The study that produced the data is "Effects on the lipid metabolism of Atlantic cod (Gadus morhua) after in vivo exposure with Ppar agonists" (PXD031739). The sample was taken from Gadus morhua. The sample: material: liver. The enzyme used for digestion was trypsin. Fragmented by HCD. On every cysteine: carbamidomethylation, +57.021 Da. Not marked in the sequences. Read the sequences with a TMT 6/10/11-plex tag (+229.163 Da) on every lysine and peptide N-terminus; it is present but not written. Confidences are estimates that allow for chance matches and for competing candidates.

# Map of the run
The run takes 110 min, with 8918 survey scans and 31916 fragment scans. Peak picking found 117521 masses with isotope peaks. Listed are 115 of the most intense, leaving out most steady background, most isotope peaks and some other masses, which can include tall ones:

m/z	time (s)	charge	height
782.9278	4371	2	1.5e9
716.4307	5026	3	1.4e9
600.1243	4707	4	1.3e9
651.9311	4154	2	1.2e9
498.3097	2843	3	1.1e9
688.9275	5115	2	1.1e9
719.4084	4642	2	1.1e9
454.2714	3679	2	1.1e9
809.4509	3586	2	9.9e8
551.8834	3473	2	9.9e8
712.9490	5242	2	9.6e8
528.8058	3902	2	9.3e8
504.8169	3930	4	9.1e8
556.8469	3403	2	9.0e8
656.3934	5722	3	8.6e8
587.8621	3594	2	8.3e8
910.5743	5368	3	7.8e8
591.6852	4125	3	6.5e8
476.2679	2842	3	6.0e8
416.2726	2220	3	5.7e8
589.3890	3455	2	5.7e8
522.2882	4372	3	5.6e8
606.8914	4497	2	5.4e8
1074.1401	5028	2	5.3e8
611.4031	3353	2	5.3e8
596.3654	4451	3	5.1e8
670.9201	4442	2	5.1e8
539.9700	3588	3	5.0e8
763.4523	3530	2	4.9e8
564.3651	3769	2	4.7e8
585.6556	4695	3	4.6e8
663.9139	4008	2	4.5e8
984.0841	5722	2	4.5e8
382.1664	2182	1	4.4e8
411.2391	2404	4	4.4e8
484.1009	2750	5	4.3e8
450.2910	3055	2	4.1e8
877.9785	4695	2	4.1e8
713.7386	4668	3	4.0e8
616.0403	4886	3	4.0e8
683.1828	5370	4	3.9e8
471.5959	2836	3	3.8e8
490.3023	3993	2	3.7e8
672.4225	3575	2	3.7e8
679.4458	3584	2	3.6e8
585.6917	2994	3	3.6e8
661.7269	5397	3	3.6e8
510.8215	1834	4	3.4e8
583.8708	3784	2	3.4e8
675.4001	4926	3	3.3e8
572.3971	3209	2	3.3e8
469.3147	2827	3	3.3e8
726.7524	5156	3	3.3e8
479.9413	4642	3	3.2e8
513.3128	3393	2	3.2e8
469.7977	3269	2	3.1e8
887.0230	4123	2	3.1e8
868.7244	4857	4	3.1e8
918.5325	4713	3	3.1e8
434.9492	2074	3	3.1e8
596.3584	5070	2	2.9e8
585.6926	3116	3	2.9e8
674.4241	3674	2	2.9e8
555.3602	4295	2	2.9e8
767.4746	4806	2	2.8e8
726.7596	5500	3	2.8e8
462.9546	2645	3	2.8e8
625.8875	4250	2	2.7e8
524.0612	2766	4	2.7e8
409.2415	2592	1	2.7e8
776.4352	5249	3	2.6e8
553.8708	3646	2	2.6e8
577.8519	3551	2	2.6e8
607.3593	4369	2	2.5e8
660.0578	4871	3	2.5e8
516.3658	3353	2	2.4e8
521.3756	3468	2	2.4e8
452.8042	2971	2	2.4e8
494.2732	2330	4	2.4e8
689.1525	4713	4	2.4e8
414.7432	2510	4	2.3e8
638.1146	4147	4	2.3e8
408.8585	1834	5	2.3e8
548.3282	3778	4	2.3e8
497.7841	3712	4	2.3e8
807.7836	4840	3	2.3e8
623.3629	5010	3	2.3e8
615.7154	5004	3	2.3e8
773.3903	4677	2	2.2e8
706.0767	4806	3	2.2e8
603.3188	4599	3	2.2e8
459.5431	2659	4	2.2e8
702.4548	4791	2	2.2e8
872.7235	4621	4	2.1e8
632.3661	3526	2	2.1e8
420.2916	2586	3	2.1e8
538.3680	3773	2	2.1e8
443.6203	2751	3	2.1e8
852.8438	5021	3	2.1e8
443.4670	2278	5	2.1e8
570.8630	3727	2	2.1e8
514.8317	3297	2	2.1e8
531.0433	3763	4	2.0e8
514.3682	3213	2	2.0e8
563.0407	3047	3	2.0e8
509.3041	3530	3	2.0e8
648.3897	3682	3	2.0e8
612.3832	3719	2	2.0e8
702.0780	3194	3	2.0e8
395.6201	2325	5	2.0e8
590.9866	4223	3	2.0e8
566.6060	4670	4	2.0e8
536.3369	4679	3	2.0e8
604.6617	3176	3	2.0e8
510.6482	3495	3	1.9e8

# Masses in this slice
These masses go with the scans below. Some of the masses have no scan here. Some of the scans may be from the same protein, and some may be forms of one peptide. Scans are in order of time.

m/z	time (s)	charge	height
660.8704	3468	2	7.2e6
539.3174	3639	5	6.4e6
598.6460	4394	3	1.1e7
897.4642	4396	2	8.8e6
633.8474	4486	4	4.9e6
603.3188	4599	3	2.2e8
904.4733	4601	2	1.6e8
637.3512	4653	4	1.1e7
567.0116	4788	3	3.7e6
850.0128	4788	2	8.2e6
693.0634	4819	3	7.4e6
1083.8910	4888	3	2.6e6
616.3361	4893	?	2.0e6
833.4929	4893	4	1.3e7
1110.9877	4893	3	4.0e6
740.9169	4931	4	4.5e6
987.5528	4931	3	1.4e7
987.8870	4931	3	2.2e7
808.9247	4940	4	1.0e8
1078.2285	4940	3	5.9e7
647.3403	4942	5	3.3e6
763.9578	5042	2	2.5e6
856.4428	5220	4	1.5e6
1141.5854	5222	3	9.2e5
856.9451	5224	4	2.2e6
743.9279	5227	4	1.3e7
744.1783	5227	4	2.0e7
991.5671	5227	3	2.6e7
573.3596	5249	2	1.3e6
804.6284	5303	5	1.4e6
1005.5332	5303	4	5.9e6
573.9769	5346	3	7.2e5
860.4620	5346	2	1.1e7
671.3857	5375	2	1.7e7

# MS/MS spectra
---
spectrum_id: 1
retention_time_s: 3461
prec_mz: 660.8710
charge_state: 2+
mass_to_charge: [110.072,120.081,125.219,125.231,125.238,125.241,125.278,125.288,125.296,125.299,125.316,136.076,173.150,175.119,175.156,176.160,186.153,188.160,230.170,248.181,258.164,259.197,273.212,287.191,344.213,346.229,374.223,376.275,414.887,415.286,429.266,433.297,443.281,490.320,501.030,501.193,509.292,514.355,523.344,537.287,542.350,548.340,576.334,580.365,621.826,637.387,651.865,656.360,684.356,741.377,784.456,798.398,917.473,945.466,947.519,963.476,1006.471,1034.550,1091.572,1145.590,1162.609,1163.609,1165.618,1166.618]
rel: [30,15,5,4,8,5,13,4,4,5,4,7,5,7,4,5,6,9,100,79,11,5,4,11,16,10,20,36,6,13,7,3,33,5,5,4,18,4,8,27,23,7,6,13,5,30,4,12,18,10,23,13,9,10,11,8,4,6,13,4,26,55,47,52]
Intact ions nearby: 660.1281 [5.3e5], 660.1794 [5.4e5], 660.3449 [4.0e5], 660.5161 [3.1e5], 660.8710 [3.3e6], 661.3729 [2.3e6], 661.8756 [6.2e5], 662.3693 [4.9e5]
Ranking:
1. GSYFGGFK [99%]
Source protein: a variant or close relative of Alcohol dehydrogenase 8b (LOC115543782, A0A8C4ZCS5)
Ions assigned:
intact tag 230.170
y1 376.275
y4 637.387
b3 537.287
y5 784.456
b2 374.223
b4 684.356
a3 509.292
immonium F 120.081
y3 580.365
b6 798.398
a4 656.360
b1 287.191
y6 947.519
a2 346.229
b5 741.377
b7 945.466
a7 917.473
y2 523.344
immonium Y 136.076
y7 1034.550
a1 259.197
precursor-H2O++ 651.865

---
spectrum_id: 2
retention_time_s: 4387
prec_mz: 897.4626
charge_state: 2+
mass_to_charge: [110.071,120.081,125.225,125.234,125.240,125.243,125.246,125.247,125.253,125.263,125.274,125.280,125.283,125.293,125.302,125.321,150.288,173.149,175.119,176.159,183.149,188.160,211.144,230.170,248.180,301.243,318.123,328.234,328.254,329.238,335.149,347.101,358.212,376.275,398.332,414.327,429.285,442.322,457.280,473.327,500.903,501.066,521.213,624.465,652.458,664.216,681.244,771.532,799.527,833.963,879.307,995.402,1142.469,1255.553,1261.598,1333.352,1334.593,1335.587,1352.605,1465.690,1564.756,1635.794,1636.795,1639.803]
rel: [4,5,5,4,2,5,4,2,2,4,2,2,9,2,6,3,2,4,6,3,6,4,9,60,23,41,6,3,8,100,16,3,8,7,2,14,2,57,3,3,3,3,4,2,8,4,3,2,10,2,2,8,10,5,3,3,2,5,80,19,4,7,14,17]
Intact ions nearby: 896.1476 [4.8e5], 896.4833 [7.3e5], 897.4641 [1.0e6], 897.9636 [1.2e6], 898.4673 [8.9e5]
Ranking:
1. VIPLFVSQCGECR [99%]
Source protein: a variant or close relative of Alcohol dehydrogenase 8b (LOC115543782, A0A8C4ZCS5)
Ions assigned:
b1 329.238
y11 1352.605
intact tag 230.170
b2 442.322
a1 301.243
y12 1465.690
y2 335.149
a2 414.327
b5 799.527
y9 1142.469
int. IP 211.144
y8 995.402
int. PLF 358.212
b4 652.458
int. IP-CO 183.149
y1 175.119
y2-NH3 318.123
y10 1255.553
immonium F 120.081
y11-NH3 1335.587
y4 521.213
y5-NH3 664.216
y5 681.244
int. PLFV 457.280
int. CGE 347.101
y11-H2O 1334.593
a4 624.465
y7-NH3 879.307
a5 771.532

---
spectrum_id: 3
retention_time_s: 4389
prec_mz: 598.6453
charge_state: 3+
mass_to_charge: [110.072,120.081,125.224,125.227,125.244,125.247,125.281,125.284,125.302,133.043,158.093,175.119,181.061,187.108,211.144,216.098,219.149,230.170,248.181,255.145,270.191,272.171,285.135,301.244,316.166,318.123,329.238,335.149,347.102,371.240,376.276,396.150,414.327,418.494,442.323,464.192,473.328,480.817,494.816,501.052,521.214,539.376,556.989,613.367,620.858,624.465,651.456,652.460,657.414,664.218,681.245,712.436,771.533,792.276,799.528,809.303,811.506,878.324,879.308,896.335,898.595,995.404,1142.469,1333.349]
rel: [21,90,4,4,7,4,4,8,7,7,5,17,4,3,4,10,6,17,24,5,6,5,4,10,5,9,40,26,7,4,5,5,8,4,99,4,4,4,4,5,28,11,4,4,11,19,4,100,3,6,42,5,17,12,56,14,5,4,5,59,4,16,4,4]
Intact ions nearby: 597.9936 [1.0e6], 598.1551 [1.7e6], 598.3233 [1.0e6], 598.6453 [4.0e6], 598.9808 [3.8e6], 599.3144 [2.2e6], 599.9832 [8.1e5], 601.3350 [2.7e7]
The same neutral mass as scan 2, in a different charge state and at about the same time. Shared peaks include that scan's b4, b5, y1, y2, y4, y5, y8 and y9.
Ranking:
1. VIPLFVSQCGECR [99%]
Source protein: a variant or close relative of Alcohol dehydrogenase 8b (LOC115543782, A0A8C4ZCS5)
Ions assigned:
b4 652.460
b2 442.323
immonium F 120.081
y7 896.335
b5 799.528
y5 681.245
b1 329.238
y4 521.214
y2 335.149
a4 624.465
a5 771.533
intact tag 230.170
y1 175.119
y8 995.404
y6 809.303
y6-NH3 792.276
b3 539.376
int. SQ 216.098
a1 301.244
y2-NH3 318.123
a2 414.327
immonium C(cam) 133.043
int. CGE 347.102
y5-NH3 664.218
y6-H2O++ 396.150
y1-NH3 158.093
y7-NH3 879.308
y9 1142.469
y3 464.192
b6 898.595
int. IP 211.144
y7-H2O 878.324
int. VS 187.108

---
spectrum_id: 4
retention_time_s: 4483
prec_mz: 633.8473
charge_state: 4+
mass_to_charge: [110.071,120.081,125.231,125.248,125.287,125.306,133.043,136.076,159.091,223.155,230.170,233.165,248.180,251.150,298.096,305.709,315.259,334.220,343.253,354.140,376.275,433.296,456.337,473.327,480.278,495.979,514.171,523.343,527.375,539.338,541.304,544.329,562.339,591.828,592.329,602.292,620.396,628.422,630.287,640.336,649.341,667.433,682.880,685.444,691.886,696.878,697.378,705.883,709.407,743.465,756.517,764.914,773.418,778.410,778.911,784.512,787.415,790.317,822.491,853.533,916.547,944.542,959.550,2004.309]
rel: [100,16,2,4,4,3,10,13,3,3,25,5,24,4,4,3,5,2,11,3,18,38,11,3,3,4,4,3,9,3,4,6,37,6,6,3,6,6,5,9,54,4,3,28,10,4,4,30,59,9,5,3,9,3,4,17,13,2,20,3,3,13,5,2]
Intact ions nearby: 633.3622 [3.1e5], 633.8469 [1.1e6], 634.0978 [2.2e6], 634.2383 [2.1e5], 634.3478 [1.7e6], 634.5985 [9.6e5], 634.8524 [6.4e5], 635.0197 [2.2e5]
Ranking:
1. IIATGVCHTDLYHLFEGK [99%]
Source protein: Alcohol dehydrogenase 8b (LOC115543782, A0A8C4ZCS5)
Ions assigned:
immonium H 110.071
y4 709.407
b10++ 649.341
y2 433.296
y3 562.339
b11++ 705.883
b5 685.444
intact tag 230.170
y5 822.491
y1 376.275
b6 784.512
immonium F 120.081
immonium Y 136.076
b12++ 787.415
b7 944.542
b1 343.253
b2 456.337
immonium C(cam) 133.043
b10-H2O++ 640.336
b3 527.375
b4 628.422
b9++ M+1 592.329
y3-H2O 544.329
b9++ 591.828
a6 756.517
a1 315.259
y6 959.550
b11-H2O++ M+1 697.378
int. CH 298.096
int. HL 251.150
b8++ 541.304
b5-H2O 667.433
b12-H2O++ M+1 778.911
b11-H2O++ 696.878
int. CHTD 514.171
b12-H2O++ 778.410
int. HTD 354.140
y6++ 480.278
int. HL-CO 223.155
a7 916.547

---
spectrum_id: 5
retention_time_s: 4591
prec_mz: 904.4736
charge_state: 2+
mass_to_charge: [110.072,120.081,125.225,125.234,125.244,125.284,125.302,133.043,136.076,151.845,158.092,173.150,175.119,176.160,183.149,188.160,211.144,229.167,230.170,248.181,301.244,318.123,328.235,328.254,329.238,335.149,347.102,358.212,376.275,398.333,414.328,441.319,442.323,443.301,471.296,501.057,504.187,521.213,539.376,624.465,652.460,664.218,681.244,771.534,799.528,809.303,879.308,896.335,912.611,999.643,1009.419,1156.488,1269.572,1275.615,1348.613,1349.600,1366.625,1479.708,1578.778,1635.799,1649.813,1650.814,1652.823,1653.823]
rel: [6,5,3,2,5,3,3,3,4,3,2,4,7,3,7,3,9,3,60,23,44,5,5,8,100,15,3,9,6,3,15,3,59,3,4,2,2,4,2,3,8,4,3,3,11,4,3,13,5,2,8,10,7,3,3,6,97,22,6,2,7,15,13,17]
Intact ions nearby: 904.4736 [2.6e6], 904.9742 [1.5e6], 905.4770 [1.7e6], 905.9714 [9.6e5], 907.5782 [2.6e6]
Ranking:
1. VIPLFISQCGECR [99%]
Source protein: Alcohol dehydrogenase 8b (LOC115543782, A0A8C4ZCS5)
Ions assigned:
b1 329.238
y11 1366.625
intact tag 230.170
b2 442.323
a1 301.244
y12 1479.708
a2 414.328
y2 335.149
y7 896.335
b5 799.528
y9 1156.488
int. PLF 358.212
int. IP 211.144
b4 652.460
y8 1009.419
y1 175.119
int. IP-CO 183.149
y10 1269.572
y11-NH3 1349.600
immonium F 120.081
y2-NH3 318.123
b6 912.611
y4 521.213
y5-NH3 664.218
int. IPLF 471.296
y6 809.303
a5 771.534
y5 681.244
y11-H2O 1348.613
int. CGE 347.102
immonium C(cam) 133.043
a4 624.465
y7-NH3 879.308
b3 539.376
b7 999.643
y1-NH3 158.092
y4-NH3 504.187

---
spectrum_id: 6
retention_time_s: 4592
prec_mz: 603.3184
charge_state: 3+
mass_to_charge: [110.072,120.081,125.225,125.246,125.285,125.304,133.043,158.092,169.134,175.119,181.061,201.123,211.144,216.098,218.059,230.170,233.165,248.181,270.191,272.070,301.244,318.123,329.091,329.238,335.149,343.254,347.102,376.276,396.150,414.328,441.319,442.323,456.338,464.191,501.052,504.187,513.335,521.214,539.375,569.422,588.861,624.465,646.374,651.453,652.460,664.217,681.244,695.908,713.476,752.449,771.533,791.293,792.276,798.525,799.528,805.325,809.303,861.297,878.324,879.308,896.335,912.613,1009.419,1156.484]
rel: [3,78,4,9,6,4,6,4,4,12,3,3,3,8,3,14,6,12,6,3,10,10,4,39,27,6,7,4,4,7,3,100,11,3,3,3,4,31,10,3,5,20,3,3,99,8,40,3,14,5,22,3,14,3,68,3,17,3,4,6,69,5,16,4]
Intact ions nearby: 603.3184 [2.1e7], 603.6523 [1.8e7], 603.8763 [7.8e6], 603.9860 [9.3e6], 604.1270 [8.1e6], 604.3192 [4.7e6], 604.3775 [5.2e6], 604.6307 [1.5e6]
Same neutral mass as scan 5, in a different charge state and at about the same time. The peaks in common include that scan's y1, y2, y4, y5, y6, y7, y8 and y9.
Ranking:
1. VIPLFISQCGECR [99%]
Source protein: Alcohol dehydrogenase 8b (LOC115543782, A0A8C4ZCS5)
Ions assigned:
b2 442.323
b4 652.460
immonium F 120.081
y7 896.335
b5 799.528
y5 681.244
b1 329.238
y4 521.214
y2 335.149
a5 771.533
a4 624.465
y6 809.303
y8 1009.419
intact tag 230.170
y6-NH3 792.276
y1 175.119
y2-NH3 318.123
b3 539.375
a1 301.244
y5-NH3 664.217
int. SQ 216.098
a2 414.328
int. CGE 347.102
immonium C(cam) 133.043
y7-NH3 879.308
b6 912.613
y9 1156.484
y6-H2O++ 396.150
y1-NH3 158.092
int. CGE-H2O 329.091
y7-H2O 878.324
y6-H2O 791.293
int. IS 201.123
int. IP 211.144
int. CG 218.059
y4-NH3 504.187
y3 464.191

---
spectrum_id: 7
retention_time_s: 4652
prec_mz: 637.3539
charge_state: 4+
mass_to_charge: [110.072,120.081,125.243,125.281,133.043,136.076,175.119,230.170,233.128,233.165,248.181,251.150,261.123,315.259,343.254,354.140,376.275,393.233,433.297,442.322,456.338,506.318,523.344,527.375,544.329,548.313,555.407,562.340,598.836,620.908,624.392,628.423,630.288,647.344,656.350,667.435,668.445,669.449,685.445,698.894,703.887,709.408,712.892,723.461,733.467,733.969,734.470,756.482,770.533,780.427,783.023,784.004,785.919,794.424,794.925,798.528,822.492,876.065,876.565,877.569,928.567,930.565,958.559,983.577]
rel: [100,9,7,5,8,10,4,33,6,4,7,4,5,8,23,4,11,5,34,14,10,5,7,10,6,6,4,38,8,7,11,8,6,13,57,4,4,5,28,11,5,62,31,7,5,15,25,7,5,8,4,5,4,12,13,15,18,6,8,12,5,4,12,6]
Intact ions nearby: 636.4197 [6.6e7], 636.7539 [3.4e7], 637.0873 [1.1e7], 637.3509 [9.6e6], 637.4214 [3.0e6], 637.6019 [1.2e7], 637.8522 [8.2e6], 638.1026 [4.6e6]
Ranking:
1. IIATGLCHTDLYHLFEGK [99%]
Source protein: a variant or close relative of Alcohol dehydrogenase 8b (LOC115543782, A0A8C4ZCS5)
Ions assigned:
immonium H 110.072
y4 709.408
b10++ 656.350
y3 562.340
y2 433.297
intact tag 230.170
b11++ 712.892
b5 685.445
b1 343.254
y5 822.492
b6 798.528
b10-H2O++ 647.344
y11++ 794.925
b7 958.559
b12++ 794.424
y1 376.275
b2 456.338
b3 527.375
immonium Y 136.076
immonium F 120.081
immonium C(cam) 133.043
a1 315.259
b4 628.423
b9++ 598.836
y3-H2O 544.329
b8++ 548.313
a6 770.533
b11-H2O++ 703.887
a7 930.565
int. HL 251.150
y11-H2O++ 785.919
b5-H2O 667.435
int. HTD 354.140
Apparently also in the isolation window: LVLSNATPYVTFK, 3+, precursor 637.72. Ions: b2 442.322, y2 523.344, b3 555.407, y3 624.392, y4 723.461, b5 756.482, b7 928.567, y6 983.577

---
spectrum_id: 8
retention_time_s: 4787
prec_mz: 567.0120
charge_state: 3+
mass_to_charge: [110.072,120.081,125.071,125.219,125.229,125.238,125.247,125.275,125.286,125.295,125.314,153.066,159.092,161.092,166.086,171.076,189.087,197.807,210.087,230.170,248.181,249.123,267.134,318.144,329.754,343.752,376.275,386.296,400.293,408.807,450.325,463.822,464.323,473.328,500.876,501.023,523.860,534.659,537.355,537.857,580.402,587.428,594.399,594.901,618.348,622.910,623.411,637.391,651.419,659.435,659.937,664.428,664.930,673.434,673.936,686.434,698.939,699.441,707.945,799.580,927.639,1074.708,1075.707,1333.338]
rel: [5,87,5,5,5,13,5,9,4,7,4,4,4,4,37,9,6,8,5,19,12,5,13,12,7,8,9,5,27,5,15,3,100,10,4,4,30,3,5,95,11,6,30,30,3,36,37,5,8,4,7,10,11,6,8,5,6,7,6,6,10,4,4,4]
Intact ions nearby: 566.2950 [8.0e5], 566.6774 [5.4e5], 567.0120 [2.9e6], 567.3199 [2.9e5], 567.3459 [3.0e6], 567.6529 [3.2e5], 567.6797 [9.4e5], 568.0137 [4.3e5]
Ranking:
1. KVLQFLGTSTF [99%]
Source protein: Alcohol dehydrogenase 8b (LOC115543782, A0A8C4ZCS5)
Ions assigned:
b4++ 464.323
b5++ 537.857
immonium F 120.081
y1 166.086
b7++ M+1 623.411
b7++ 622.910
b6++ 594.399
b6++ M+1 594.901
b3++ 400.293
intact tag 230.170
y2 267.134
b8-H2O++ M+1 664.930
b8-H2O++ 664.428
b4 927.639
int. TS-H2O 171.076
b2++ 343.752
b8++ M+1 673.936
b9-H2O++ 707.945
b8++ 673.434
b1 587.428
b3 799.580
int. TS 189.087
y2-H2O 249.123
b5 M+1 1075.707
b5 1074.708
int. TS-CO 161.092

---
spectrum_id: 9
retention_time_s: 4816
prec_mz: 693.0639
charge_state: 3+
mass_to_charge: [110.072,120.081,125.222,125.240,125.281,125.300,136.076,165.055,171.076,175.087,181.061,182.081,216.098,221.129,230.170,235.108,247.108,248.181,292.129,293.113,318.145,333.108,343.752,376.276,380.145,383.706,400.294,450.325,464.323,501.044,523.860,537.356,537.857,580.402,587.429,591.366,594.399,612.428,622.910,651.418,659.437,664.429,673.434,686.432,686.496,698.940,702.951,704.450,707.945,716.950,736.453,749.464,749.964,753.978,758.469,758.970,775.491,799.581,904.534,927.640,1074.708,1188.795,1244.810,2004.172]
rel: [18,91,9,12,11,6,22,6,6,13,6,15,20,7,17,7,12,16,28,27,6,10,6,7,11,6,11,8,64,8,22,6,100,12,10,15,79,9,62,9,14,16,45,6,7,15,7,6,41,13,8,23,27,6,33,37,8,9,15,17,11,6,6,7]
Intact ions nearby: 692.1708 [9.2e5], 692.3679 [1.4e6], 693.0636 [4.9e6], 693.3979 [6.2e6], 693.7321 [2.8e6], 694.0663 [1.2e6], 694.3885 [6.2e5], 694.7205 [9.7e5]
Against scan 8, this peptide measures about 378.16 Da heavier. Shared peaks include scan 8's b3++, b4, b4++, b5, b5++, b6++, b7++ and b8++.
Ranking:
1. KVLQFLGTSTFSQY [99%]
Source protein: Alcohol dehydrogenase 8b (LOC115543782, A0A8C4ZCS5)
Ions assigned:
b5++ 537.857
immonium F 120.081
b6++ 594.399
b4++ 464.323
b7++ 622.910
b8++ 673.434
b9-H2O++ 707.945
b10-H2O++ M+1 758.970
b10-H2O++ 758.469
y2-H2O 292.129
y2-NH3 293.113
immonium Y 136.076
int. SQ 216.098
b4 927.640
intact tag 230.170
b8-H2O++ 664.429
y1 182.081
b9++ 716.950
b5 1074.708
b3++ 400.294
y3-NH3 380.145
b1 587.429
b3 799.581
int. FS 235.108
b2 686.496
b2++ 343.752
b7 1244.810

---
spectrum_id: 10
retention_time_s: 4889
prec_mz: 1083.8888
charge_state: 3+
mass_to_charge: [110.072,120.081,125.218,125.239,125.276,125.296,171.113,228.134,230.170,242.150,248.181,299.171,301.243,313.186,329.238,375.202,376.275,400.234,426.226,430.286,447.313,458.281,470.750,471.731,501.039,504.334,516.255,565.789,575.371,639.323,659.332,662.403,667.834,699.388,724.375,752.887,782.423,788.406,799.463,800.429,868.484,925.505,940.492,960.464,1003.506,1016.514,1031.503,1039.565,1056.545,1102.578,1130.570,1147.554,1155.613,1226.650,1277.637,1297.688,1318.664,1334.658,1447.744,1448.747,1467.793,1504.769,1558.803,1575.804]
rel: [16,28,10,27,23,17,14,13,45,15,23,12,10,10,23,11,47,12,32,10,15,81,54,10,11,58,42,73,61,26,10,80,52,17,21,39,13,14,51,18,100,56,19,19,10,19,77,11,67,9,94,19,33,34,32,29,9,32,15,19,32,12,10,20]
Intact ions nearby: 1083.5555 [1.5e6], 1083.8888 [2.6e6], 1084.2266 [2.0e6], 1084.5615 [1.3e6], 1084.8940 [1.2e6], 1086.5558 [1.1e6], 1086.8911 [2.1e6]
Ranking:
1. VEPGSTCAVFGLGAVGLAAVM(ox)GCHSAGAK with an M+1 precursor [99%]
Source protein: Alcohol dehydrogenase 8b (LOC115543782, A0A8C4ZCS5)
Ions assigned:
b9 1130.570
b2 458.281
y5 662.403
b8 1031.503
y4 575.371
y3 504.334
y6 799.463
y1 376.275
intact tag 230.170
b10 1277.637
b11 1334.658
immonium F 120.081
b1 329.238
b14 1575.804
y8 1016.514
b12 M+1 1448.747
b7 960.464
b6 800.429
b5 699.388
immonium H 110.072
b12 1447.744
y2 447.313
int. LGA 242.150
int. AV 171.113
b6-H2O 782.423
int. GLG 228.134
b13 1504.769
int. GLGA 299.171
y6++ 400.234
int. AVFG 375.202
y7-NH3++ 471.731
a1 301.243
a2 430.286
a8 1003.506
int. GLAA 313.186
a9 1102.578

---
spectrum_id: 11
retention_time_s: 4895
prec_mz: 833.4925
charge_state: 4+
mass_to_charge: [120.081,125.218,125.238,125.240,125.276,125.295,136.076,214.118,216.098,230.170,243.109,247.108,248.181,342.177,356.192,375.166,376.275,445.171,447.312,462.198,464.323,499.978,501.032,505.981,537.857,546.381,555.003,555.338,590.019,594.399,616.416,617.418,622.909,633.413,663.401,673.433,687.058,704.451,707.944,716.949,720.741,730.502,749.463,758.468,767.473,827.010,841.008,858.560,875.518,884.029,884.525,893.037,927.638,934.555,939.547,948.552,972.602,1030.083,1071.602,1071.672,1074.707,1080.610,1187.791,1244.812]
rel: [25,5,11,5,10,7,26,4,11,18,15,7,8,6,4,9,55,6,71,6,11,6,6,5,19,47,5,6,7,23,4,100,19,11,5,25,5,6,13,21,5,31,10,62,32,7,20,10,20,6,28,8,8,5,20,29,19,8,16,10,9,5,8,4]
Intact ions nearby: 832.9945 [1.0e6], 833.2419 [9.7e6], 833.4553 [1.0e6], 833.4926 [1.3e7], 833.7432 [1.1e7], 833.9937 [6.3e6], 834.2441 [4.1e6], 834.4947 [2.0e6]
Ranking:
1. KVLQFLGTSTFSQYTVVNQIAVAK with an M+1 precursor [99%]
Source protein: Alcohol dehydrogenase 8b (LOC115543782, A0A8C4ZCS5)
Ions assigned:
y4 617.418
y2 447.312
b10-H2O++ 758.468
y1 376.275
y3 546.381
b10++ 767.473
y5 730.502
b13++ 948.552
b12++ 884.525
immonium Y 136.076
b8++ 673.433
immonium F 120.081
b6++ 594.399
b9++ 716.949
b13-H2O++ 939.547
b12-H2O++ 875.518
b11++ 841.008
y7 972.602
b5++ 537.857
b7++ 622.909
intact tag 230.170
b15-H2O++ 1071.602
int. NQ 243.109
b9-H2O++ 707.944
b4++ 464.323
int. SQ 216.098
y6 858.560
y8 1071.672
b5 1074.707
b6 1187.791
b4 927.638
b14++ 1030.083
int. VNQ 342.177
b15++ 1080.610
int. NQI 356.192
b7 1244.812
int. VN 214.118

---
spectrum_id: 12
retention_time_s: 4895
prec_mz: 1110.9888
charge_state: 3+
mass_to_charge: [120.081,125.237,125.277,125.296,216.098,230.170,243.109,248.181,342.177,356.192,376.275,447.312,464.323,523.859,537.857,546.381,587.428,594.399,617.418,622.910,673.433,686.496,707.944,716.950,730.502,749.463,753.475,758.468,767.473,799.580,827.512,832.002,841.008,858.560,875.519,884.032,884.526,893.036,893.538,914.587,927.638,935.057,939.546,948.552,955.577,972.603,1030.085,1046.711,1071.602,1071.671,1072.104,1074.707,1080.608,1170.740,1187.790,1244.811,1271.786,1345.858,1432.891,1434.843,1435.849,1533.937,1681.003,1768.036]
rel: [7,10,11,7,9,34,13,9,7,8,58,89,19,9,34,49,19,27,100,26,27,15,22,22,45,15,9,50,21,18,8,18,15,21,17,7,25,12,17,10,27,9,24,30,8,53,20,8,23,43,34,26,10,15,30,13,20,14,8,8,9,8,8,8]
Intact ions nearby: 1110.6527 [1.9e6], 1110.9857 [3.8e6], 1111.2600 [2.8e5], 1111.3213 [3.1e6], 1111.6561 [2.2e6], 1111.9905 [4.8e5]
Ranking:
1. KVLQFLGTSTFSQYTVVNQIAVAK with an M+1 precursor [99%]
Source protein: Alcohol dehydrogenase 8b (LOC115543782, A0A8C4ZCS5)
Ions assigned:
y4 617.418
y2 447.312
y1 376.275
y7 972.603
b10-H2O++ 758.468
y3 546.381
y5 730.502
y8 1071.671
b15-H2O++ M+1 1072.104
b5++ 537.857
intact tag 230.170
b6 1187.790
b13++ 948.552
b8++ 673.433
b6++ 594.399
b4 927.638
b5 1074.707
b7++ 622.910
b12++ 884.526
b13-H2O++ 939.546
b15-H2O++ 1071.602
b9-H2O++ 707.944
b9++ 716.950
b10++ 767.473
y6 858.560
b14++ 1030.085
y10 1271.786
b4++ 464.323
b1 587.428
b11-H2O++ 832.002
b3 799.580
b12-H2O++ 875.519
b2 686.496
y9 1170.740
b11++ 841.008
b8 1345.858
b7 1244.811
int. NQ 243.109
b15++ 1080.608
int. SQ 216.098
y11 M+1 1435.849
y7-NH3 955.577
b9 1432.891
b12 1768.036
b10 1533.937
y11 1434.843
b11 1681.003
a5 1046.711
int. NQI 356.192
immonium F 120.081
int. VNQ 342.177

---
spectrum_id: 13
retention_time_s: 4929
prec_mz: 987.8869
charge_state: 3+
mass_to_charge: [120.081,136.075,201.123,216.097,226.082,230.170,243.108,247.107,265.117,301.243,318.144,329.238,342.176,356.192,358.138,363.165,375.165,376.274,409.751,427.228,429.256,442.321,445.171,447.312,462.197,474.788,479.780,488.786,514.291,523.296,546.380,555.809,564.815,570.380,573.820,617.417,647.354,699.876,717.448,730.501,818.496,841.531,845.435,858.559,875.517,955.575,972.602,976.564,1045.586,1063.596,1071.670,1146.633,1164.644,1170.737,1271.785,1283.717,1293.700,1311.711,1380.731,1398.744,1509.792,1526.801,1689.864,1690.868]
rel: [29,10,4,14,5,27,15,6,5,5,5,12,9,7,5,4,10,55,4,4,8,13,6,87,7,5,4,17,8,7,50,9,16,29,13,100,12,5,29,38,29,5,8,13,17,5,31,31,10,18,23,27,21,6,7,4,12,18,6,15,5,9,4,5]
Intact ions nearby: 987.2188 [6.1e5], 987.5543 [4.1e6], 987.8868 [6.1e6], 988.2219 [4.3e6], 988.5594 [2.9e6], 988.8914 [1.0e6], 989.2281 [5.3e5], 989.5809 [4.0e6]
Ranking:
1. VLQFTGTSTFSQYTVVNQIAVAK with an M+1 precursor [99%]
Source protein: a variant or close relative of Alcohol dehydrogenase 8b (LOC115543782, A0A8C4ZCS5)
Ions assigned:
y4 617.417
y2 447.312
y1 376.274
y3 546.380
y5 730.501
y7 972.602
b7 976.564
immonium F 120.081
b3 570.380
b4 717.448
b5 818.496
intact tag 230.170
b9-H2O 1146.633
y8 1071.670
b9 1164.644
b10 1311.711
b8 1063.596
b6 875.517
b11 1398.744
int. NQ 243.108
int. SQ 216.097
y6 858.559
b2 442.321
b10-H2O 1293.700
b1 329.238
immonium Y 136.075
b8-H2O 1045.586
b12 1526.801
int. VNQ 342.176
int. NQI 356.192
y10 1271.785
b11-H2O 1380.731
y9 1170.737
int. YT-H2O 247.107
y6-NH3 841.531
b13 M+1 1690.868
y7-NH3 955.575
int. YT 265.117
a1 301.243
a10 1283.717
int. TV 201.123
b13 1689.864
int. FSQ 363.165
int. NQIA 427.228

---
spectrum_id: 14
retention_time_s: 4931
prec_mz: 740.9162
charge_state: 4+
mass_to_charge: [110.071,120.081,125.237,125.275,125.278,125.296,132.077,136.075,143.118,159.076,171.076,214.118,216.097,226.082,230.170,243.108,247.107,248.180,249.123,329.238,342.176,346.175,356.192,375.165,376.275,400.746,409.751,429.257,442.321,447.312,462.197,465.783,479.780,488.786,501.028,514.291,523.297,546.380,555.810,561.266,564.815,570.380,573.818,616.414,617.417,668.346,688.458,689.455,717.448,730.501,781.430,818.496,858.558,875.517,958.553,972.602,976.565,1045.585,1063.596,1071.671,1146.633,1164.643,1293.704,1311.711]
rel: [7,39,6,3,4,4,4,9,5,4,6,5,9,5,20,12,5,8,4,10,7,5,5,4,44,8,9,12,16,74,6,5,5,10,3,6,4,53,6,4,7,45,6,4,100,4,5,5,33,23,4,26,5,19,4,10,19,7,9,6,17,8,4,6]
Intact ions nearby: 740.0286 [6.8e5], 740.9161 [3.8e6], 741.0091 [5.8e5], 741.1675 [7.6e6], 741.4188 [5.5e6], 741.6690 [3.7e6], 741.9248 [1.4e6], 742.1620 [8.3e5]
Ranking:
1. VLQFTGTSTFSQYTVVNQIAVAK [99%]
Source protein: a variant or close relative of Alcohol dehydrogenase 8b (LOC115543782, A0A8C4ZCS5)
Ions assigned:
y4 617.417
y2 447.312
y3 546.380
b3 570.380
y1 376.275
immonium F 120.081
b4 717.448
b5 818.496
y5 730.501
intact tag 230.170
b7 976.565
b6 875.517
b9-H2O 1146.633
b2 442.321
int. NQ 243.108
y7 972.602
b1 329.238
int. SQ 216.097
immonium Y 136.075
b8 1063.596
b9 1164.643
b8-H2O 1045.585
int. VNQ 342.176
y8 1071.671
b10 1311.711
int. VN 214.118
y6 858.558
int. NQI 356.192
a4 689.455
b7-H2O 958.553
int. FT 249.123
int. TG 159.076
b10-H2O 1293.704

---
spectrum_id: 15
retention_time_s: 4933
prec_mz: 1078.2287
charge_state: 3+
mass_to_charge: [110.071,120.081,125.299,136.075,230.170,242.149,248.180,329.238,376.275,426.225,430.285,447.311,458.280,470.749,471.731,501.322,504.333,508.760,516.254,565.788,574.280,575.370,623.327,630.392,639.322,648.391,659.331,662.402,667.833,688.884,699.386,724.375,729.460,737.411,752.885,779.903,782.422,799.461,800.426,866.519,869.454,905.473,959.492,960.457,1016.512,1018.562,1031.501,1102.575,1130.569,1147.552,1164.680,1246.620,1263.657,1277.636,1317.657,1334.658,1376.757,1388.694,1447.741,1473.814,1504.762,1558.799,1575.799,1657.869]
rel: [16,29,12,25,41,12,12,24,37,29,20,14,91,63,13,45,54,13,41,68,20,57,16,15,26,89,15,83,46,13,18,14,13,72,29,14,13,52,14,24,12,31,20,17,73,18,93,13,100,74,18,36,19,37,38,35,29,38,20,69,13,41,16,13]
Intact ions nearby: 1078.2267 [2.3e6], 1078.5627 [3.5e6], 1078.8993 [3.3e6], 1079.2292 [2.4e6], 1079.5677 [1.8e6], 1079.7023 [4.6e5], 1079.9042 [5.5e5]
Ranking:
1. VEPGSTCAVFGLGAVGLAAVMGCHSAGAK [99%]
Source protein: Alcohol dehydrogenase 8b (LOC115543782, A0A8C4ZCS5)
Ions assigned:
b9 1130.569
b8 1031.501
b2 458.280
y5 662.402
y9 1147.552
y8 1016.512
y4 575.370
y3 504.333
y6 799.461
y14 1558.799
intact tag 230.170
y11 1317.657
y12 1388.694
b10 1277.636
y1 376.275
y10 1246.620
b11 1334.658
immonium F 120.081
b1 329.238
y9++ 574.280
a2 430.285
y7 959.492
b12 1447.741
b5 699.386
b7 960.457
immonium H 110.071
b14 1575.799
y11++ 659.331
y14++ 779.903
y2 447.311
b6 800.426
y7-NH3++ 471.731
y15 1657.869
b13 1504.762
y8++ 508.760
a9 1102.575
b6-H2O 782.422
int. LGA 242.149

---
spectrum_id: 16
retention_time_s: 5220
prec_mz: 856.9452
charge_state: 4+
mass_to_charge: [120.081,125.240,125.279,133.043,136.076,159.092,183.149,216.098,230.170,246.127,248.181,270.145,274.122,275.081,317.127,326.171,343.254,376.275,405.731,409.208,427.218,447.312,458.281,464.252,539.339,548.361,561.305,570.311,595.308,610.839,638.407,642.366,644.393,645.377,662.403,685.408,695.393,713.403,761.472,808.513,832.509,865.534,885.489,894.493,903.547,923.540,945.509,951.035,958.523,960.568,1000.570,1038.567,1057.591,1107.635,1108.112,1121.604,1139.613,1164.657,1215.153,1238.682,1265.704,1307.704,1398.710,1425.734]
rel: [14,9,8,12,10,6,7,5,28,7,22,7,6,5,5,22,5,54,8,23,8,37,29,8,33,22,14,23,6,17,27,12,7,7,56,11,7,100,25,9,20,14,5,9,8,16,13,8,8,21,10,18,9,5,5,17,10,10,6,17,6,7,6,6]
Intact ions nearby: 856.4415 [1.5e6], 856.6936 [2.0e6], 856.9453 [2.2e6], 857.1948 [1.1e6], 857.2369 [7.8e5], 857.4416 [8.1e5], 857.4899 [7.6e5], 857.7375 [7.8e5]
Ranking:
1. IDPSAPLDTVCLLGCGVCTGFGAAVNTAK with an M+2 precursor [99%]
Source protein: Alcohol dehydrogenase 8b (LOC115543782, A0A8C4ZCS5)
Ions assigned:
b5 713.403
y4 662.403
y1 376.275
y2 447.312
b2 458.281
intact tag 230.170
y5 761.472
y3 548.361
int. PLD 326.171
y8 960.568
y6 832.509
b8 1038.567
b9-H2O 1121.604
b10 1238.682
b7 923.540
immonium F 120.081
b4 642.366
immonium C(cam) 133.043
a5 685.408
y10 1164.657
b9 1139.613
int. PLDT 427.218
y7 903.547
int. CL-CO 246.127
b5-H2O 695.393
y4-H2O 644.393
y4-NH3 645.377
int. CL 274.122
y11 1265.704
b11 1398.710
y12 1425.734
int. NT 216.098
int. CGV 317.127
int. GCG 275.081
b1 343.254
y9 1107.635

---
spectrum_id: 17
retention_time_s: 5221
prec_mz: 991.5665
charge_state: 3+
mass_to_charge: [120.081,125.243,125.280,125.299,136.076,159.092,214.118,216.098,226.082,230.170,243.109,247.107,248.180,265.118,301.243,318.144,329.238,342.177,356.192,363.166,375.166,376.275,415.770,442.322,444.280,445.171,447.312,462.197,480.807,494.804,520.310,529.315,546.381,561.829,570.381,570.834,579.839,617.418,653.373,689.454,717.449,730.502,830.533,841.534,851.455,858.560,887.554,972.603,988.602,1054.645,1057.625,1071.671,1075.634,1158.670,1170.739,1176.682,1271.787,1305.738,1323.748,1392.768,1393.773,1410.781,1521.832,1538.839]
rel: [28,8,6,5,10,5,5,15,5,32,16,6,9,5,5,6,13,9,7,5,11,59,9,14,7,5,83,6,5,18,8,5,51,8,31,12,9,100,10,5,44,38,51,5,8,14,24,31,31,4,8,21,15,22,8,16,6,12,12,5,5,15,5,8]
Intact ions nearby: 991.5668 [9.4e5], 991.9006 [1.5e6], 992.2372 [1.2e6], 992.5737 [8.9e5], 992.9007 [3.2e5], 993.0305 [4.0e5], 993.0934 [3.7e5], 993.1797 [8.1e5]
Ranking:
1. VLQFLGTSTFSQYTVVNQIAVAK [99%]
Source protein: Alcohol dehydrogenase 8b (LOC115543782, A0A8C4ZCS5)
Ions assigned:
y4 617.418
y2 447.312
y1 376.275
y3 546.381
b5 830.533
b4 717.449
y5 730.502
intact tag 230.170
b7 988.602
y7 972.603
b3 570.381
immonium F 120.081
b6 887.554
b9-H2O 1158.670
y8 1071.671
b9 1176.682
int. NQ 243.109
int. SQ 216.098
b8 1075.634
b11 1410.781
y6 858.560
b2 442.322
b1 329.238
b10 1323.748
b10-H2O 1305.738
immonium Y 136.076
int. VNQ 342.177
b8-H2O 1057.625
b12 1538.839
y9 1170.739
int. NQI 356.192
y10 1271.787
int. YT-H2O 247.107
y6-NH3 841.534
int. VN 214.118
int. YT 265.118
a4 689.454
b11-H2O M+1 1393.773
int. FSQ 363.166
b11-H2O 1392.768
a1 301.243
y8-NH3 1054.645

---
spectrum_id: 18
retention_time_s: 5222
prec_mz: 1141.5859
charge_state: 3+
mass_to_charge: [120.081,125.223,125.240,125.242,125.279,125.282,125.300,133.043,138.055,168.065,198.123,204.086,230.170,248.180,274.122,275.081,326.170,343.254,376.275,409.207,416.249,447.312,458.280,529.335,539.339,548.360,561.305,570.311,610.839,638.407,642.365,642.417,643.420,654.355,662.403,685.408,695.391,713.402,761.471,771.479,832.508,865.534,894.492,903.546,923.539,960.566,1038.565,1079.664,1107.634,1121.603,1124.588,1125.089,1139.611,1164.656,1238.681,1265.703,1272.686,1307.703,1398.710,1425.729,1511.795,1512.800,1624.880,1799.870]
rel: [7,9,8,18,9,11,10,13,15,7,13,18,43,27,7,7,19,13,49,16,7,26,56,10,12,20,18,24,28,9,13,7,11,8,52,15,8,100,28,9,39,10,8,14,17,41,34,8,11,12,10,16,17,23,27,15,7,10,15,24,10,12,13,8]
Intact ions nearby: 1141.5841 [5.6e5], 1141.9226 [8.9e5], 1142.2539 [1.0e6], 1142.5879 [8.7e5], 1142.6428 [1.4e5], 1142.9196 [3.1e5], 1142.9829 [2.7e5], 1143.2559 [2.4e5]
Ranking:
1. IDPSAPLDTVCLLGCGVCTGFGAAVNTAK [99%]
Source protein: Alcohol dehydrogenase 8b (LOC115543782, A0A8C4ZCS5)
Ions assigned:
b5 713.402
b2 458.280
y4 662.403
y1 376.275
intact tag 230.170
y8 960.566
y6 832.508
b8 1038.565
y5 761.471
b10 1238.681
y2 447.312
y12 1425.729
y10 1164.656
y3 548.360
int. PLD 326.170
b7 923.539
b9 1139.611
b11 1398.710
y11 1265.703
a5 685.408
y7 903.546
b13 1624.880
b1 343.254
b4 642.365
immonium C(cam) 133.043
b9-H2O 1121.603
b12 M+1 1512.800
y9 1107.634
b12 1511.795
b5-H2O 695.391
immonium F 120.081
int. GCG 275.081
int. CL 274.122

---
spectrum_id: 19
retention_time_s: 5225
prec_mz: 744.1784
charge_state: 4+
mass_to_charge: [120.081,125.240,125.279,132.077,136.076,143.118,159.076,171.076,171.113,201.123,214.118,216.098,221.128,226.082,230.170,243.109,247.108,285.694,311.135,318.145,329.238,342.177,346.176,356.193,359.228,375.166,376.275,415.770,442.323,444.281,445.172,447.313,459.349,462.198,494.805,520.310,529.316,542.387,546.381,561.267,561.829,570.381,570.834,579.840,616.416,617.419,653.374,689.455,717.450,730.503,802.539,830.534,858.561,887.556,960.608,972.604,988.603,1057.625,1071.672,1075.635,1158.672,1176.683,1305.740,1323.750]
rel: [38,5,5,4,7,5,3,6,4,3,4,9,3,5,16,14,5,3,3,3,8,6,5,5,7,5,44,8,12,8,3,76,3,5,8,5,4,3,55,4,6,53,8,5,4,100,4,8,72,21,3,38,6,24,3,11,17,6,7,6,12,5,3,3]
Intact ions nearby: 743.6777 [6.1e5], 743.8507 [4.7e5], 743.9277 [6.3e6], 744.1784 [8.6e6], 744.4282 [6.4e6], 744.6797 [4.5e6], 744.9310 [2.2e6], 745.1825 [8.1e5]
Ranking:
1. VLQFLGTSTFSQYTVVNQIAVAK with an M+1 precursor [99%]
Source protein: Alcohol dehydrogenase 8b (LOC115543782, A0A8C4ZCS5)
Ions assigned:
y4 617.419
y2 447.313
b4 717.450
y3 546.381
b3 570.381
y1 376.275
immonium F 120.081
b5 830.534
b6 887.556
y5 730.503
b7 988.603
intact tag 230.170
int. NQ 243.109
b2 442.323
b9-H2O 1158.672
y7 972.604
int. SQ 216.098
b1 329.238
a4 689.455
immonium Y 136.076
y8 1071.672
int. VNQ 342.177
b8-H2O 1057.625
b8 1075.635
y6 858.561
b9 1176.683
int. LG-CO 143.118
int. NQI 356.193
int. VN 214.118
int. LG 171.113
a3 542.387
a5 802.539
int. GT 159.076
int. TV 201.123
b10 1323.750
b10-H2O 1305.740
a7 960.608

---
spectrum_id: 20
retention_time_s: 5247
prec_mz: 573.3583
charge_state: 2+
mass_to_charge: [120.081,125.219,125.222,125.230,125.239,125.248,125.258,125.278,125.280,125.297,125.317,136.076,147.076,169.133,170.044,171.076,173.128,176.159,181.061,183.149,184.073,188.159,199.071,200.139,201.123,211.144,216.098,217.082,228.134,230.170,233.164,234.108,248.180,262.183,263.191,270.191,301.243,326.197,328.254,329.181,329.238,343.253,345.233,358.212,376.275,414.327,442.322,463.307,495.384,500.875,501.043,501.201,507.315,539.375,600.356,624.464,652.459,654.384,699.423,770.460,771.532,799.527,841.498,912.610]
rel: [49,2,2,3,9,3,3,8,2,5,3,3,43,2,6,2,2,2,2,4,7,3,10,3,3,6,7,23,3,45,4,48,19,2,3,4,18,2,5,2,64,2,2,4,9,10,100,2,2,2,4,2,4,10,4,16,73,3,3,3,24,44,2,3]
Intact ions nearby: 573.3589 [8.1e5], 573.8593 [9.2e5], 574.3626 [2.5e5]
Compared with scan 5, this peptide measures about 662.23 Da lighter. Recurring here: scan 5's b1, b2, b3, b4, b5 and b6. Shifted by that mass: that scan's y6 to 147.076 (y1 here), y7 to 234.108 (y2 here).
Ranking:
1. VIPLFISQ [99%]
Source protein: Alcohol dehydrogenase 8b (LOC115543782, A0A8C4ZCS5)
Ions assigned:
b2 442.322
b4 652.459
b1 329.238
immonium F 120.081
y2 234.108
intact tag 230.170
b5 799.527
y1 147.076
a5 771.532
y2-NH3 217.082
a1 301.243
a4 624.464
b3 539.375
a2 414.327
y2-H2O 216.098
int. IP 211.144
int. PLF 358.212
int. IP-CO 183.149
int. IS 201.123
b6 912.610
int. IS-CO 173.128
y3-H2O 329.181

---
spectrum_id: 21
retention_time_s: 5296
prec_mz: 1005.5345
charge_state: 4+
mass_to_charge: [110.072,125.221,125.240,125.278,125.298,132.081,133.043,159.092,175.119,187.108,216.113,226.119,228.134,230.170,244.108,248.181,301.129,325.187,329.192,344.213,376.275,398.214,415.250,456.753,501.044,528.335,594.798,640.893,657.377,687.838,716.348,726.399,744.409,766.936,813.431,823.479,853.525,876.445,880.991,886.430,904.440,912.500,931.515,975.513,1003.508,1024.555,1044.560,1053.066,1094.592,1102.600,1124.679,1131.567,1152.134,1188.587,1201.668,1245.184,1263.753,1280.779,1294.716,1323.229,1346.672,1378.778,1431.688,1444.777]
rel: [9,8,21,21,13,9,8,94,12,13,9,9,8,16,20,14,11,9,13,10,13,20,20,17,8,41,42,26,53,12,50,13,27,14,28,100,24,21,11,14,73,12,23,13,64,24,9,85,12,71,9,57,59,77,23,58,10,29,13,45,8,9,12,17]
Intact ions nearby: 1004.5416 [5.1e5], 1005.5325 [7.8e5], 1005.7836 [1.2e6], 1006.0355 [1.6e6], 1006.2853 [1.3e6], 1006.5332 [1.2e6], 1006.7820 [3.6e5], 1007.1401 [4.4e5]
Ranking:
1. NALESCVQGWGVSVVVGWTDLHDVATRPIQLIGGR [99%]
Source protein: a variant or close relative of Alcohol dehydrogenase 8b (LOC115543782, A0A8C4ZCS5)
Ions assigned:
y15++ 823.479
immonium W 159.092
y19++ 1053.066
b9 1188.587
b6 904.440
y20++ 1102.600
b7 1003.508
y21++ 1152.134
y23++ 1245.184
b8 1131.567
b4 657.377
y25++ 1323.229
b3 528.335
y12 1280.779
b5 744.409
y12++ 640.893
y8 853.525
y18++ 1024.555
y22++ 1201.668
y17++ 931.515
a6 876.445
int. GW 244.108
b2 415.250
y27++ 1444.777
intact tag 230.170
y14++ 766.936
b6-H2O 886.430
int. ATR 329.192
b5-H2O 726.399
a7 975.513
int. VS 187.108
y24++ 1294.716
b11 1431.688
y1 175.119
int. GWG 301.129
y16++ 880.991
b1 344.213
y12-NH3 1263.753
immonium H 110.072
y13-NH3 1378.778
y19-NH3++ 1044.560
int. GW-CO 216.113
int. VQ 228.134
immonium C(cam) 133.043

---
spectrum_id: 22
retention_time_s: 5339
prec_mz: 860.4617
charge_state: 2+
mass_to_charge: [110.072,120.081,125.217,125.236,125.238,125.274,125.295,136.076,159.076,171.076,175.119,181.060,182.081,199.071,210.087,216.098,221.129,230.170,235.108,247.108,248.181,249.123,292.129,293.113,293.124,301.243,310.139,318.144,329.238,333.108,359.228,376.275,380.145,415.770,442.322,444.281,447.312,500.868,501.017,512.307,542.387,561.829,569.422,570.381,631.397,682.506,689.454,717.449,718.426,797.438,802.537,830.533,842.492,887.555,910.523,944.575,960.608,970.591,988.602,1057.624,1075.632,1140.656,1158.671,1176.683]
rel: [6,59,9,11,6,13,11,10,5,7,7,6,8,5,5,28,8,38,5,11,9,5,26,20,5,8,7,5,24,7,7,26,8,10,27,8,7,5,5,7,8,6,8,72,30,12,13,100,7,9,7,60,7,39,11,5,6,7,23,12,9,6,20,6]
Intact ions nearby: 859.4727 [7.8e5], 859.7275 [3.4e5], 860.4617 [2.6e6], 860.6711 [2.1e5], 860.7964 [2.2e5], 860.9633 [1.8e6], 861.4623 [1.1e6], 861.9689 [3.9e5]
Against scan 9, this peptide measures about 357.26 Da lighter. Recurring here: that scan's y1. Shifted by that mass: that scan's b2 to 329.238 (b1 here), b3 to 442.322 (b2 here), b4 to 570.381 (b3 here), b5 to 717.449 (b4 here), b7 to 887.555 (b6 here).
Ranking:
1. VLQFLGTSTFSQY [99%]
Source protein: Alcohol dehydrogenase 8b (LOC115543782, A0A8C4ZCS5)
Ions assigned:
b4 717.449
b3 570.381
b5 830.533
immonium F 120.081
b6 887.555
intact tag 230.170
int. SQ 216.098
b2 442.322
y2-H2O 292.129
b1 329.238
b7 988.602
y2-NH3 293.113
b9-H2O 1158.671
a4 689.454
b8-H2O 1057.624
immonium Y 136.076
b8 1075.632
y1 182.081
y3-NH3 380.145
a3 542.387
a1 301.243
int. TF-CO 221.129
a5 802.537
y2 310.139
b7-H2O 970.591
a7 960.608
b9 1176.683
int. FS 235.108
int. GT 159.076
int. TF 249.123

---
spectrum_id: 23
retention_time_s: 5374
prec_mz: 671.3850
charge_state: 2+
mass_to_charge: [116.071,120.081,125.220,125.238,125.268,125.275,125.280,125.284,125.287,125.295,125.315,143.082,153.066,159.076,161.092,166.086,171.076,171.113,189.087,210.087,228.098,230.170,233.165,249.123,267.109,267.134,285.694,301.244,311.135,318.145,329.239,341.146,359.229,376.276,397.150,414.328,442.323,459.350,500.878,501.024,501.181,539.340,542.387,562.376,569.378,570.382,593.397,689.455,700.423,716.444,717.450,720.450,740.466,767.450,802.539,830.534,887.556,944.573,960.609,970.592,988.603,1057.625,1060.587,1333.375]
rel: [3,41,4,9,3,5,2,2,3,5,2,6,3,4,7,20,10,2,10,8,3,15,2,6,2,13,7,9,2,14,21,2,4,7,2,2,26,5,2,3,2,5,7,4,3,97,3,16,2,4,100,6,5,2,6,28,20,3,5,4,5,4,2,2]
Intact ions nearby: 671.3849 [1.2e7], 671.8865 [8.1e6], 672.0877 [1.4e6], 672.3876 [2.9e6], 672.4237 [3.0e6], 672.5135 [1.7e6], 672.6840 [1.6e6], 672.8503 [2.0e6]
Compared with scan 8, this peptide measures about 357.26 Da lighter. The peaks in common include that scan's y1 and y2. Shifted by that mass: that scan's b3 to 442.323 (b2 here), b4 to 570.382 (b3 here), b5 to 717.450 (b4 here).
Ranking:
1. VLQFLGTSTF [99%]
Source protein: Alcohol dehydrogenase 8b (LOC115543782, A0A8C4ZCS5)
Ions assigned:
b4 717.450
b3 570.382
immonium F 120.081
b5 830.534
b2 442.323
b1 329.239
b6 887.556
y1 166.086
a4 689.455
intact tag 230.170
y2 267.134
int. TS-H2O 171.076
int. TS 189.087
a1 301.244
int. TS-CO 161.092
a3 542.387
a5 802.539
y2-H2O 249.123
b7 988.603
a7 960.609
b8-H2O 1057.625
int. GT 159.076
b7-H2O 970.592
a2 414.328
b4-NH3 700.423
int. LG 171.113

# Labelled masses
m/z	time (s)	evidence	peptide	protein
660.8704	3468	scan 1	GSYFGGFK	a variant or close relative of Alcohol dehydrogenase 8b (A0A8C4ZCS5)
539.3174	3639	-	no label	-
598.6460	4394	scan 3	VIPLFVSQCGECR	a variant or close relative of Alcohol dehydrogenase 8b (A0A8C4ZCS5)
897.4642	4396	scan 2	VIPLFVSQCGECR	a variant or close relative of Alcohol dehydrogenase 8b (A0A8C4ZCS5)
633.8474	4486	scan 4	IIATGVCHTDLYHLFEGK	Alcohol dehydrogenase 8b (A0A8C4ZCS5)
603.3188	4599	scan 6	VIPLFISQCGECR	Alcohol dehydrogenase 8b (A0A8C4ZCS5)
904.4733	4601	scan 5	VIPLFISQCGECR	Alcohol dehydrogenase 8b (A0A8C4ZCS5)
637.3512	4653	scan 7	IIATGLCHTDLYHLFEGK	a variant or close relative of Alcohol dehydrogenase 8b (A0A8C4ZCS5)
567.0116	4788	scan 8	KVLQFLGTSTF	Alcohol dehydrogenase 8b (A0A8C4ZCS5)
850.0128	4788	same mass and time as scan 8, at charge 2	KVLQFLGTSTF	Alcohol dehydrogenase 8b (A0A8C4ZCS5)
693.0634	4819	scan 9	KVLQFLGTSTFSQY	Alcohol dehydrogenase 8b (A0A8C4ZCS5)
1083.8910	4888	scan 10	VEPGSTCAVFGLGAVGLAAVM(ox)GCHSAGAK with an M+1 precursor	Alcohol dehydrogenase 8b (A0A8C4ZCS5)
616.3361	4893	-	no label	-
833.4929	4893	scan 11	KVLQFLGTSTFSQYTVVNQIAVAK with an M+1 precursor	Alcohol dehydrogenase 8b (A0A8C4ZCS5)
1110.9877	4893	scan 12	KVLQFLGTSTFSQYTVVNQIAVAK with an M+1 precursor	Alcohol dehydrogenase 8b (A0A8C4ZCS5)
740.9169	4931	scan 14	VLQFTGTSTFSQYTVVNQIAVAK	a variant or close relative of Alcohol dehydrogenase 8b (A0A8C4ZCS5)
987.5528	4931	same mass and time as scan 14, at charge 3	VLQFTGTSTFSQYTVVNQIAVAK	a variant or close relative of Alcohol dehydrogenase 8b (A0A8C4ZCS5)
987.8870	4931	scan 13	VLQFTGTSTFSQYTVVNQIAVAK with an M+1 precursor	a variant or close relative of Alcohol dehydrogenase 8b (A0A8C4ZCS5)
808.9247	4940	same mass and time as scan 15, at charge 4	VEPGSTCAVFGLGAVGLAAVMGCHSAGAK	Alcohol dehydrogenase 8b (A0A8C4ZCS5)
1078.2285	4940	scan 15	VEPGSTCAVFGLGAVGLAAVMGCHSAGAK	Alcohol dehydrogenase 8b (A0A8C4ZCS5)
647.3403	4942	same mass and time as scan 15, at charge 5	VEPGSTCAVFGLGAVGLAAVMGCHSAGAK	Alcohol dehydrogenase 8b (A0A8C4ZCS5)
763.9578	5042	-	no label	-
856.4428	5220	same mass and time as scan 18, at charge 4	IDPSAPLDTVCLLGCGVCTGFGAAVNTAK	Alcohol dehydrogenase 8b (A0A8C4ZCS5)
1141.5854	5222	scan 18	IDPSAPLDTVCLLGCGVCTGFGAAVNTAK	Alcohol dehydrogenase 8b (A0A8C4ZCS5)
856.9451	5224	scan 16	IDPSAPLDTVCLLGCGVCTGFGAAVNTAK with an M+2 precursor	Alcohol dehydrogenase 8b (A0A8C4ZCS5)
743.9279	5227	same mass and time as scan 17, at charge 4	VLQFLGTSTFSQYTVVNQIAVAK	Alcohol dehydrogenase 8b (A0A8C4ZCS5)
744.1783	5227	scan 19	VLQFLGTSTFSQYTVVNQIAVAK with an M+1 precursor	Alcohol dehydrogenase 8b (A0A8C4ZCS5)
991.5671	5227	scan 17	VLQFLGTSTFSQYTVVNQIAVAK	Alcohol dehydrogenase 8b (A0A8C4ZCS5)
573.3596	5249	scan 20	VIPLFISQ	Alcohol dehydrogenase 8b (A0A8C4ZCS5)
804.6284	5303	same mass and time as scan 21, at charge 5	NALESCVQGWGVSVVVGWTDLHDVATRPIQLIGGR	a variant or close relative of Alcohol dehydrogenase 8b (A0A8C4ZCS5)
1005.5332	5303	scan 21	NALESCVQGWGVSVVVGWTDLHDVATRPIQLIGGR	a variant or close relative of Alcohol dehydrogenase 8b (A0A8C4ZCS5)
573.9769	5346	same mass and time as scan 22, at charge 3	VLQFLGTSTFSQY	Alcohol dehydrogenase 8b (A0A8C4ZCS5)
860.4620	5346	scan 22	VLQFLGTSTFSQY	Alcohol dehydrogenase 8b (A0A8C4ZCS5)
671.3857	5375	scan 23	VLQFLGTSTF	Alcohol dehydrogenase 8b (A0A8C4ZCS5)

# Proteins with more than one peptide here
- Scans 1, 2, 3, 4, 5, 6, 7, 8, 9, 10, 11, 12, 13, 14, 15, 16, 17, 18, 19, 20, 21, 22 and 23: 16 peptides of Alcohol dehydrogenase 8b (LOC115543782, A0A8C4ZCS5) or of its close relatives.